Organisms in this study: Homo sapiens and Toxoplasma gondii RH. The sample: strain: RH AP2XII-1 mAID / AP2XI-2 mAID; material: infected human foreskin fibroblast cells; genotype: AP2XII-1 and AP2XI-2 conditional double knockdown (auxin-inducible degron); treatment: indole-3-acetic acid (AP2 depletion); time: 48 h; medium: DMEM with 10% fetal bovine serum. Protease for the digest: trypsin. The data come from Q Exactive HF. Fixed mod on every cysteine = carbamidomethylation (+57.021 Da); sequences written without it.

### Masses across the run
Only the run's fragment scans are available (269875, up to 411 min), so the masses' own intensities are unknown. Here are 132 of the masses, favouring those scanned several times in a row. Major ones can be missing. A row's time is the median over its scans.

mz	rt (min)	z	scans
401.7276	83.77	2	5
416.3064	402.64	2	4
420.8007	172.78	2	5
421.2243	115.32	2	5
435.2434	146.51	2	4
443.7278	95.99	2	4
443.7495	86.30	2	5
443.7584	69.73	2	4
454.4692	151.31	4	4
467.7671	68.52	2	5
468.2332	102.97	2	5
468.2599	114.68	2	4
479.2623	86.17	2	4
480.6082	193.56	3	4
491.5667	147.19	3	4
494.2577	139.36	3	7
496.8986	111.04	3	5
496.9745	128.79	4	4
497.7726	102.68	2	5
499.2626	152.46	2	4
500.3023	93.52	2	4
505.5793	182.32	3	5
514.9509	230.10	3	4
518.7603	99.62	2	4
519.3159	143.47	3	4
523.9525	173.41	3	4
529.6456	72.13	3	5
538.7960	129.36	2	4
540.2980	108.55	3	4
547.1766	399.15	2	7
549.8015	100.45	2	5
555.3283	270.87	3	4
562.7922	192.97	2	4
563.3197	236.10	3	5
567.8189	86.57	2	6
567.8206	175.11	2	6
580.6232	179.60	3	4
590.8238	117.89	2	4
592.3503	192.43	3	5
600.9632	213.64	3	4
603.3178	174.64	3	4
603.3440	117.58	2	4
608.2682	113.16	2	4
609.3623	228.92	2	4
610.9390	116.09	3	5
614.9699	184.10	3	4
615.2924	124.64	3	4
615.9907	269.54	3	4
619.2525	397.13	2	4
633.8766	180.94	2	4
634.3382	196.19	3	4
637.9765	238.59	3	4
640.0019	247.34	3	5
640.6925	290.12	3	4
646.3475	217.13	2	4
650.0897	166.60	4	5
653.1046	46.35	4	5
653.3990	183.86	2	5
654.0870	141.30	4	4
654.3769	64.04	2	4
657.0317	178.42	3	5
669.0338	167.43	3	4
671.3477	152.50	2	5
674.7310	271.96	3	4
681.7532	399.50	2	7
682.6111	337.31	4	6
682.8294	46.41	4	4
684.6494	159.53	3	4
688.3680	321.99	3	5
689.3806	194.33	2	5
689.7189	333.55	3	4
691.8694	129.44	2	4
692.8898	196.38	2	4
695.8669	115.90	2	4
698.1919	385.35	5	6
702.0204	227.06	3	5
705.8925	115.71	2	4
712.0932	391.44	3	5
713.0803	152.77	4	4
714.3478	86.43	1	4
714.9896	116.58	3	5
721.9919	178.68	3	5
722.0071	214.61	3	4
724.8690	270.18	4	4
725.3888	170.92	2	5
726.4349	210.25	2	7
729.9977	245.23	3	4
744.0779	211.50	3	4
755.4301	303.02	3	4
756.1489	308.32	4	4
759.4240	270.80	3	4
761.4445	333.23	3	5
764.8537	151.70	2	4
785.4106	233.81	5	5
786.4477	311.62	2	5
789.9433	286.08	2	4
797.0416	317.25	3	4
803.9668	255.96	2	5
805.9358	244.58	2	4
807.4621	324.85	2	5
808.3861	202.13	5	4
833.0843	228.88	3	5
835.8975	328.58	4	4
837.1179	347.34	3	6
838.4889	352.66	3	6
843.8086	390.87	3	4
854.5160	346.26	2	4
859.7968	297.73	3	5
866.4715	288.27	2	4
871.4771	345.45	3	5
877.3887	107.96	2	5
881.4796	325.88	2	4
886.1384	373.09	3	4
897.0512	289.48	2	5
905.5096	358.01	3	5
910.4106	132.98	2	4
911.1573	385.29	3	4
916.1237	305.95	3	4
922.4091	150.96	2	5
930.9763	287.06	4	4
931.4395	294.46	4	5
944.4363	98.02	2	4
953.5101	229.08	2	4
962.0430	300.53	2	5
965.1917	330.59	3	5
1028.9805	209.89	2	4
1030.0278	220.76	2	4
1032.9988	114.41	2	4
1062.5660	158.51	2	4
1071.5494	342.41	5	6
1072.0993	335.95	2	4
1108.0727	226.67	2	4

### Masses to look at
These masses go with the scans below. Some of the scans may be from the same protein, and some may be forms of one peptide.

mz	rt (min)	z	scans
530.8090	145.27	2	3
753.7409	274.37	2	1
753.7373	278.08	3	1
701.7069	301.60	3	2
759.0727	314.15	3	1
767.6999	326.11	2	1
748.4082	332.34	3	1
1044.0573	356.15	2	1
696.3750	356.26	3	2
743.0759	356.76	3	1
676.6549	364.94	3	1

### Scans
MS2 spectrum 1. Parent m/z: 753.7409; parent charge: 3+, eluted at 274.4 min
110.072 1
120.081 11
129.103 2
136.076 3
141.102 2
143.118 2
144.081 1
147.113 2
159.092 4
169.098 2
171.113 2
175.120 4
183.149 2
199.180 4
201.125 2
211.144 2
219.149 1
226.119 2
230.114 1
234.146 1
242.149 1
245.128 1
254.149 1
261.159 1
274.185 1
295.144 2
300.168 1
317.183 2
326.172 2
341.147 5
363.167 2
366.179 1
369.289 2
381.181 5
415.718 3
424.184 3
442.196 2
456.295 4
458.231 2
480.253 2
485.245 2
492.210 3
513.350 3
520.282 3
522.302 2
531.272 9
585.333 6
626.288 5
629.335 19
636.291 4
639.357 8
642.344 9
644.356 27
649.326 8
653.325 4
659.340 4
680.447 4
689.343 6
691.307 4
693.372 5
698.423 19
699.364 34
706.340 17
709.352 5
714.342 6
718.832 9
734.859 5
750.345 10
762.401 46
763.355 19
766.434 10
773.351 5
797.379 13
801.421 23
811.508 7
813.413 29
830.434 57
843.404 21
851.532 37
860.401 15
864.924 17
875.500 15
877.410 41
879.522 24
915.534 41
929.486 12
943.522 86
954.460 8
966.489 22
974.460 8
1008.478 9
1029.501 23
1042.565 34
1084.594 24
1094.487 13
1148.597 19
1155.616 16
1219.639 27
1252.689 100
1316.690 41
Peptide call: RVM[+15.9949]QLWLPAGDTLLEM[+15.9949]VVR
Assignment confidence: 99%
Protein: Elongation factor 2, putative (BN1205_043820, B6KID3, Toxoplasma gondii)
Annotation:
159.092	W immonium
175.120	y1
226.119	internal-PAG
274.185	y2
341.147	internal-PAGD
415.718	b6²⁺
442.196	internal-PAGDT
456.295	y4-CH4SO
520.282	y4
531.272	b4
585.333	y5-CH4SO
642.344	b11²⁺
644.356	b5
649.326	y5
698.423	y6-CH4SO
766.434	b6-CH4SO
811.508	y7-CH4SO
813.413	b6-NH3
830.434	b6
875.500	y7
879.522	b7-CH4SO
943.522	b7
1084.594	y10-CH4SO
1148.597	y10
1219.639	y11
1252.689	y12-CH4SO
1316.690	y12

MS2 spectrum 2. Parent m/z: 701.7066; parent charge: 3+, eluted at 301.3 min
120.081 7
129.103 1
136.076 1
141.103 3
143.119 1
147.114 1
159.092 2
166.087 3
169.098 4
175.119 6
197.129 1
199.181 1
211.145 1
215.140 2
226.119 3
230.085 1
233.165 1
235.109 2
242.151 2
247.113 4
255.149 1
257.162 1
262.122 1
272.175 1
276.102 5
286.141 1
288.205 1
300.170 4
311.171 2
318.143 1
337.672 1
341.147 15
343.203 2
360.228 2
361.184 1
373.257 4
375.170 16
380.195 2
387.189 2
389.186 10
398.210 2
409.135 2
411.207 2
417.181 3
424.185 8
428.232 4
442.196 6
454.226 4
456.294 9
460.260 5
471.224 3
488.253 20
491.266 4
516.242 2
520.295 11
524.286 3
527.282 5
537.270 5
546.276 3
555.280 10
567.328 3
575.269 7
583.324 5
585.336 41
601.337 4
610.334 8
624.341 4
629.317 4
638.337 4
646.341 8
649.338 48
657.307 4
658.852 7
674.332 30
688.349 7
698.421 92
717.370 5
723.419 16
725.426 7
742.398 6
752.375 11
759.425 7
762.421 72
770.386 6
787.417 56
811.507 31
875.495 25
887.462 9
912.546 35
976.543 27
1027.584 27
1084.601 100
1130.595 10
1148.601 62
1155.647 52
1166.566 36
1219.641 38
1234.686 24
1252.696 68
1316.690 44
Compared with scan 1, this peptide measures about 156.10 Da lighter. Recurring here: that scan's y1, y4, y5, y7, y10, y11 and y12. Shifted by that mass: that scan's b4 to 375.170 (b3 here), b5 to 488.253 (b4 here), b6 to 674.332 (b5 here), b7 to 787.417 (b6 here).
Peptide call: VM[+15.9949]QLWLPAGDTLLEM[+15.9949]VVR
Assignment confidence: 99%
Protein: Elongation factor 2, putative (BN1205_043820, B6KID3, Toxoplasma gondii)
Annotation:
159.092	W immonium
175.119	y1
226.119	internal-PAG
247.113	b2
257.162	y2-NH3
311.171	b3-CH4SO
341.147	internal-PAGD
373.257	y3
375.170	b3
387.189	internal-GDTL
389.186	internal-M[+15.9949]QL
428.232	internal-QLW
442.196	internal-PAGDT
456.294	y4-CH4SO
460.260	a4
471.224	b4-NH3
488.253	b4
520.295	y4
555.280	internal-PAGDTL
575.269	internal-M[+15.9949]QLW
585.336	y5-CH4SO
610.334	b5-CH4SO
646.341	a5
649.338	y5
657.307	b5-NH3
658.852	y12²⁺
674.332	b5
698.421	y6-CH4SO
723.419	b6-CH4SO
759.425	a6
762.421	y6
770.386	b6-NH3
787.417	b6
811.507	y7-CH4SO
875.495	y7
976.543	y8
1027.584	y9-CH4SO
1084.601	y10-CH4SO
1130.595	y10-H2O
1148.601	y10
1219.641	y11
1252.696	y12-CH4SO
1316.690	y12

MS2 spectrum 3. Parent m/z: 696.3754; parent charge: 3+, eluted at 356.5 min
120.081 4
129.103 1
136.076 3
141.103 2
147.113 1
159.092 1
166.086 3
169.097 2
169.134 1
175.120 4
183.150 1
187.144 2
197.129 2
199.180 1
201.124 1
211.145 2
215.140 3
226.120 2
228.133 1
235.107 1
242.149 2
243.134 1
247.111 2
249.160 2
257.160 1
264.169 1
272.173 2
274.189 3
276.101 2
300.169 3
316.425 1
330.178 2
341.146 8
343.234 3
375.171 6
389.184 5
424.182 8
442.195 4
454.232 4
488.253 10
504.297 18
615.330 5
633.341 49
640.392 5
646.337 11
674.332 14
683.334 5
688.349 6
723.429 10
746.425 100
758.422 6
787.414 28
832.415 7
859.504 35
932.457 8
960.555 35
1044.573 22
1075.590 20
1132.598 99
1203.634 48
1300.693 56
Compared with scan 2, this peptide measures about 15.99 Da lighter. Shared peaks include scan 2's b2, b3, b4, b5, b6 and y1. Shifted by that mass: that scan's y4 to 504.297, y5 to 633.341, y6 to 746.425, y7 to 859.504, y8 to 960.555.
Peptide call: VM[+15.9949]QLWLPAGDTLLEMVVR
Assignment confidence: 99%
Protein: Elongation factor 2, putative (BN1205_043820, B6KID3, Toxoplasma gondii)
Annotation:
141.103	internal-PA-CO
159.092	W immonium
169.097	internal-PA
175.120	y1
183.150	internal-LP-CO
187.144	internal-TL-CO
197.129	internal-TL-H2O
211.145	internal-LP
215.140	internal-TL
226.120	internal-PAG
242.149	internal-QL
243.134	internal-LE
247.111	b2
257.160	y2-NH3
274.189	y2
276.101	internal-M[+15.9949]Q
300.169	internal-LW
341.146	internal-PAGD
375.171	b3
389.184	internal-M[+15.9949]QL
442.195	internal-PAGDT
488.253	b4
504.297	y4
615.330	y5-H2O
633.341	y5
646.337	a5
674.332	b5
746.425	y6
787.414	b6
859.504	y7
960.555	y8
1075.590	y9
1132.598	y10
1203.634	y11
1300.693	y12

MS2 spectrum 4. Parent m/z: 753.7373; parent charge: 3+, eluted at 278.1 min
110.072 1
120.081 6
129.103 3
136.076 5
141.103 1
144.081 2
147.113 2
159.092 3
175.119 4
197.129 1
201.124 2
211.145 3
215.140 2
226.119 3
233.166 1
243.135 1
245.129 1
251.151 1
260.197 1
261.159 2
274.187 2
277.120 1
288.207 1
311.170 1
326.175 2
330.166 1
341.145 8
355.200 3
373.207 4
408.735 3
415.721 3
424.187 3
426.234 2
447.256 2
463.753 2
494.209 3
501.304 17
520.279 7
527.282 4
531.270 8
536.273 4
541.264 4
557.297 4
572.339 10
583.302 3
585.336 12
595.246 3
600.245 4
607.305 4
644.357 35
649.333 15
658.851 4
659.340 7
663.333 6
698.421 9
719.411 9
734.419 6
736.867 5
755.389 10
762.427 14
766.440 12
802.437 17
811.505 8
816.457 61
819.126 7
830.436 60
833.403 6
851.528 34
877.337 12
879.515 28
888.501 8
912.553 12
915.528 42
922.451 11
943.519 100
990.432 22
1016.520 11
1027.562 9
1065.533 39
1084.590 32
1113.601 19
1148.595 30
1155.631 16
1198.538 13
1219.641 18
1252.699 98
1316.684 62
Same precursor as scan 1, but 4 min later. Shared peaks include that scan's b6²⁺, b7, y1, y2, y5, y10, y11 and y12.
Peptide call: RVM[+15.9949]QLWLPAGDTLLEM[+15.9949]VVR
Assignment confidence: 99%
Protein: Elongation factor 2, putative (BN1205_043820, B6KID3, Toxoplasma gondii)
Annotation:
159.092	W immonium
175.119	y1
226.119	internal-PAG
274.187	y2
330.166	internal-DTL
341.145	internal-PAGD
415.721	b6²⁺
463.753	b7-NH3²⁺
531.270	b4
585.336	y5-CH4SO
644.357	b5
649.333	y5
658.851	y12²⁺
698.421	y6-CH4SO
762.427	y6
766.440	b6-CH4SO
802.437	a6
811.505	y7-CH4SO
830.436	b6
879.515	b7-CH4SO
912.553	y8-CH4SO
915.528	a7
943.519	b7
1148.595	y10
1155.631	y11-CH4SO
1219.641	y11
1252.699	y12-CH4SO
1316.684	y12

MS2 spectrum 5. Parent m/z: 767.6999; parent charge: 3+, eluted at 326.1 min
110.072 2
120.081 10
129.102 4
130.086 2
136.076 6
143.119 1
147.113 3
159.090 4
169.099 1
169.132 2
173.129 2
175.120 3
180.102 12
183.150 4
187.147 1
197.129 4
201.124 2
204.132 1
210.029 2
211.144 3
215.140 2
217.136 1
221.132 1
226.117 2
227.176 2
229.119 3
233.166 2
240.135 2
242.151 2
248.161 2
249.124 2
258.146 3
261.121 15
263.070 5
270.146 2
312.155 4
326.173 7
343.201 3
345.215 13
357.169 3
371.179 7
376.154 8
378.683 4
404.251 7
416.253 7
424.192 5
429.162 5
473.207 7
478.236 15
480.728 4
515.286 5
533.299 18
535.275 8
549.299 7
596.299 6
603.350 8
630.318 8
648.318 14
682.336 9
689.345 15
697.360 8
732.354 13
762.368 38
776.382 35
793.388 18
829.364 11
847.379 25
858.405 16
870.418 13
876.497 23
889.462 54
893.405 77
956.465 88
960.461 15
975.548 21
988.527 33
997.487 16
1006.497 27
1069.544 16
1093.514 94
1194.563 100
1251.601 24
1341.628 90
Peptide call: IM[+15.9949]DPICTLFTSIMNDEKEK
Assignment confidence: 99%
Protein: Elongation factor 2, putative (BN1205_043820, B6KID3, Toxoplasma gondii)
Annotation:
120.081	F immonium
129.102	y1-H2O
130.086	y1-NH3
147.113	y1
173.129	internal-SI-CO
183.150	internal-PI-CO
197.129	b2-CH4SO
201.124	internal-SI
211.144	internal-PI
215.140	internal-TL
249.124	internal-FT
258.146	y2-H2O
263.070	internal-M[+15.9949]D
312.155	b3-CH4SO
326.173	internal-DPI
376.154	b3
404.251	y3
473.207	b4
515.286	y4-H2O
533.299	y4
630.318	y5-H2O
648.318	y5
762.368	y6
829.364	b7-H2O
847.379	b7
858.405	y14²⁺
893.405	y7
960.461	b8
1006.497	y8
1093.514	y9
1194.563	y10
1341.628	y11

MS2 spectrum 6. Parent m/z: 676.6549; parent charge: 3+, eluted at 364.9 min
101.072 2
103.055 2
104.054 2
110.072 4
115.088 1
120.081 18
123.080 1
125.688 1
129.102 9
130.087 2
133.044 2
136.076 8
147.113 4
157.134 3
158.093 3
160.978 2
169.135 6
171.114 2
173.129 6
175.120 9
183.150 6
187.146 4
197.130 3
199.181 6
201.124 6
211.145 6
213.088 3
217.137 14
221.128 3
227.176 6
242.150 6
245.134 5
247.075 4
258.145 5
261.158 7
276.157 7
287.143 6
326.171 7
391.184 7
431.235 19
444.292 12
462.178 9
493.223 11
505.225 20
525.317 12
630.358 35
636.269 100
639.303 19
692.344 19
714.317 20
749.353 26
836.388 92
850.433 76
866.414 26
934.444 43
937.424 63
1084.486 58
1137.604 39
Peptide call: IMDPICTLFTSIMNDEK
Assignment confidence: 99%
Protein: Elongation factor 2, putative (BN1205_043820, B6KID3, Toxoplasma gondii)
Annotation:
104.054	M immonium
120.081	F immonium
129.102	y1-H2O
130.087	y1-NH3
133.044	C(cam) immonium
147.113	y1
173.129	internal-SI-CO
183.150	internal-PI-CO
201.124	internal-SI
211.145	internal-PI
213.088	internal-DP
217.137	a2
245.134	b2
247.075	internal-MD
258.145	y2-H2O
276.157	y2
326.171	internal-DPI
391.184	y3
505.225	y4
636.269	y5
749.353	y6
836.388	y7
937.424	y8
1084.486	y9

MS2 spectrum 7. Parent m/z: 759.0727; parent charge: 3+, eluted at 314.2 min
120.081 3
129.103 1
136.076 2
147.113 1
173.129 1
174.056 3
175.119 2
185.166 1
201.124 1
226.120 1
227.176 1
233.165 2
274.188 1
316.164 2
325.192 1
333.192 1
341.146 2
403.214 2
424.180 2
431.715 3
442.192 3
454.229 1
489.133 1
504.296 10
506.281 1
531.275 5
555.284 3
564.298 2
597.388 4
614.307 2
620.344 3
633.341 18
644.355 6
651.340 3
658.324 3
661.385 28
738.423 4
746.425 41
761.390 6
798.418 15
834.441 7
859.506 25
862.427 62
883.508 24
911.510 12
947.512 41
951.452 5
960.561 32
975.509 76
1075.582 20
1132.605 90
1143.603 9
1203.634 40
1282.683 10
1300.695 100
Relative to scan 1, the neutral mass is about 16.00 Da heavier. Shared peaks include that scan's b4, b5, y1 and y2.
Peptide call: RVM[+15.9949]QLW[+31.9898]LPAGDTLLEMVVR
Assignment confidence: 90%
Protein: Elongation factor 2, putative (BN1205_043820, B6KID3, Toxoplasma gondii)
Annotation:
175.119	y1
226.120	internal-PAG
227.176	internal-LL
274.188	y2
341.146	internal-PAGD
403.214	b3
431.715	b6²⁺
442.192	internal-PAGDT
504.296	y4
531.275	b4
633.341	y5
644.355	b5
658.324	b11²⁺
746.425	y6
859.506	y7
862.427	b6
911.510	b7-CH4SO
947.512	a7
960.561	y8
975.509	b7
1075.582	y9
1132.605	y10
1143.603	b9
1203.634	y11
1282.683	y12-H2O
1300.695	y12

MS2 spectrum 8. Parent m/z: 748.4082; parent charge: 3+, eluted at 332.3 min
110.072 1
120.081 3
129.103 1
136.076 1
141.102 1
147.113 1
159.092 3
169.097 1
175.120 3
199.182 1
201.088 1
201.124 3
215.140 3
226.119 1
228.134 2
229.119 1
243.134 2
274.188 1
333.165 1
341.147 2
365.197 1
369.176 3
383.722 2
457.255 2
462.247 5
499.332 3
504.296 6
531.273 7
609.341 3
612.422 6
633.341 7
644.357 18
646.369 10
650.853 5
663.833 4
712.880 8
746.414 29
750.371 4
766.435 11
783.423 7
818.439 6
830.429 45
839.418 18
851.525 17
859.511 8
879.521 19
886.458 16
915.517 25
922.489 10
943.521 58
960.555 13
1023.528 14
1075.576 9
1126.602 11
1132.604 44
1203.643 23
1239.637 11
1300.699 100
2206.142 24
Relative to scan 4, this peptide measures about 15.99 Da lighter. Shared peaks include scan 4's b4, b5, b6, b7, y1 and y2. Moved by the same mass, divided by the ion's charge: scan 4's y5 to 633.341, y10 to 1132.604, y11 to 1203.643, y12 to 1300.699, y12²⁺ to 650.853.
Peptide call: RVM[+15.9949]QLWLPAGDTLLEMVVR
Assignment confidence: 99%
Protein: Elongation factor 2, putative (BN1205_043820, B6KID3, Toxoplasma gondii)
Annotation:
141.102	internal-PA-CO
159.092	W immonium
169.097	internal-PA
175.120	y1
215.140	internal-TL
226.119	internal-PAG
243.134	internal-LE
274.188	y2
341.147	internal-PAGD
504.296	y4
531.273	b4
633.341	y5
644.357	b5
650.853	y12²⁺
766.435	b6-CH4SO
830.429	b6
859.511	y7
879.521	b7-CH4SO
943.521	b7
960.555	y8
1075.576	y9
1132.604	y10
1203.643	y11
1300.699	y12
Further peaks fit a co-eluting peptide: VHGAPPPSAEEEENLRPLVPAEAILETLHPFVQR, charge 5, m/z 749.40; its peaks: b4 365.197, b5 462.247, y5 646.369, y6 783.423, y9 1126.602

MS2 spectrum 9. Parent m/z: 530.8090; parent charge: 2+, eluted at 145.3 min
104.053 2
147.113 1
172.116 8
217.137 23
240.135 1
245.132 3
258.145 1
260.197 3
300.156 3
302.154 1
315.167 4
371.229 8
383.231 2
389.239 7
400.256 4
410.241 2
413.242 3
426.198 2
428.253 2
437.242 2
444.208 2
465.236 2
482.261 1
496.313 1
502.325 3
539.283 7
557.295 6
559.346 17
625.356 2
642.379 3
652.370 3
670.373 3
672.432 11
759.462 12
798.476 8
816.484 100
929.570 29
Peptide call: MLGSLGIELK
Assignment confidence: 99%
Protein: Elongation factor 2, putative (BN1205_043820, B6KID3, Toxoplasma gondii)
Annotation:
104.053	M immonium
147.113	y1
217.137	a2
240.135	internal-LGS-H2O
245.132	b2
258.145	internal-LGS
260.197	y2
300.156	internal-GIE
302.154	b3
315.167	internal-GSLG
371.229	y3-H2O
389.239	y3
413.242	internal-LGIE
502.325	y4
559.346	y5
672.432	y6
759.462	y7
798.476	y8-H2O
816.484	y8
929.570	y9

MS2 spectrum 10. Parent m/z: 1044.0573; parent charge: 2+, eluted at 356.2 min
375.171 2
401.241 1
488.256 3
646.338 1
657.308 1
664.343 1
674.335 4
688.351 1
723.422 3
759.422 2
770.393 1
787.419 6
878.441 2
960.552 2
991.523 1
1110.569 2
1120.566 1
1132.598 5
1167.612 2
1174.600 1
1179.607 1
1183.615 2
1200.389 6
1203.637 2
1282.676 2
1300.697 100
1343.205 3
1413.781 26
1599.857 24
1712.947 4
Same neutral mass as scan 3, at another charge and at about the same time. Shared peaks include that scan's b3, b4, b5, b6, y8, y10, y11 and y12.
Peptide call: VM[+15.9949]QLWLPAGDTLLEMVVR
Assignment confidence: 90%
Protein: Elongation factor 2, putative (BN1205_043820, B6KID3, Toxoplasma gondii)
Annotation:
375.171	b3
488.256	b4
646.338	a5
657.308	b5-NH3
674.335	b5
723.422	b6-CH4SO
759.422	a6
770.393	b6-NH3
787.419	b6
960.552	y8
1132.598	y10
1203.637	y11
1282.676	y12-H2O
1300.697	y12
1413.781	y13
1599.857	y14
1712.947	y15

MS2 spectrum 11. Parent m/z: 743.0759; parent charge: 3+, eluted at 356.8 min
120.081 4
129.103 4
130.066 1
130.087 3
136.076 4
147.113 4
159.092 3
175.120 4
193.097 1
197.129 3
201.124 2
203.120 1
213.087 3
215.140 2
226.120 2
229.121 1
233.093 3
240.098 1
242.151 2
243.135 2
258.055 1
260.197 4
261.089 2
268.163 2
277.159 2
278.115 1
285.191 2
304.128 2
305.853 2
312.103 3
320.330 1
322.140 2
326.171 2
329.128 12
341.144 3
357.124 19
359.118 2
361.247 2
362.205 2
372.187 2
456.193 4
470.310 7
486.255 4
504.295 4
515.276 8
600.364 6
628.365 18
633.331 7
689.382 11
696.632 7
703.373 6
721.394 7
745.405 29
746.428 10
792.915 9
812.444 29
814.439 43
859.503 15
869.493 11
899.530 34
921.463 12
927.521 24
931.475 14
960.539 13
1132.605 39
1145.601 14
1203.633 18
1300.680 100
Against scan 8, the neutral mass is about 16.00 Da lighter. Shared peaks include scan 8's y1, y4, y5, y7, y8, y10, y11 and y12. Shifted by that mass: that scan's b4 to 515.276, b5 to 628.365, b6 to 814.439, b7 to 927.521.
Peptide call: RVMQLWLPAGDTLLEMVVR
Assignment confidence: 99%
Protein: Elongation factor 2, putative (BN1205_043820, B6KID3, Toxoplasma gondii)
Annotation:
159.092	W immonium
175.120	y1
197.129	internal-TL-H2O
215.140	internal-TL
226.120	internal-PAG
233.093	internal-EM-CO
242.151	internal-QL
243.135	internal-LE
261.089	internal-EM
341.144	internal-PAGD
504.295	y4
515.276	b4
600.364	a5
628.365	b5
633.331	y5
746.428	y6
814.439	b6
859.503	y7
899.530	a7
927.521	b7
960.539	y8
1132.605	y10
1203.633	y11
1300.680	y12

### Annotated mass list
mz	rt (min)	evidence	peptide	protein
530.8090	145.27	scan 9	MLGSLGIELK	Elongation factor 2, putative (B6KID3)
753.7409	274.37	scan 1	RVM[+15.9949]QLWLPAGDTLLEM[+15.9949]VVR	Elongation factor 2, putative (B6KID3)
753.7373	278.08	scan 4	RVM[+15.9949]QLWLPAGDTLLEM[+15.9949]VVR	Elongation factor 2, putative (B6KID3)
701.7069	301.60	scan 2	VM[+15.9949]QLWLPAGDTLLEM[+15.9949]VVR	Elongation factor 2, putative (B6KID3)
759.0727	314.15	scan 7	RVM[+15.9949]QLW[+31.9898]LPAGDTLLEMVVR	Elongation factor 2, putative (B6KID3)
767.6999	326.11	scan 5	IM[+15.9949]DPICTLFTSIMNDEKEK	Elongation factor 2, putative (B6KID3)
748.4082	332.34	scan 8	RVM[+15.9949]QLWLPAGDTLLEMVVR	Elongation factor 2, putative (B6KID3)
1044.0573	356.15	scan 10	VM[+15.9949]QLWLPAGDTLLEMVVR	Elongation factor 2, putative (B6KID3)
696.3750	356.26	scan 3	VM[+15.9949]QLWLPAGDTLLEMVVR	Elongation factor 2, putative (B6KID3)
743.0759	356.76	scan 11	RVMQLWLPAGDTLLEMVVR	Elongation factor 2, putative (B6KID3)
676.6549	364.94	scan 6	IMDPICTLFTSIMNDEK	Elongation factor 2, putative (B6KID3)

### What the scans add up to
- Scans 1, 2, 3, 4, 5, 6, 7, 8, 9, 10 and 11: 5 peptides of Elongation factor 2, putative (BN1205_043820, B6KID3, Toxoplasma gondii). These scans cover residues 267-285, 289-298 and 312-330 of its 832 residues.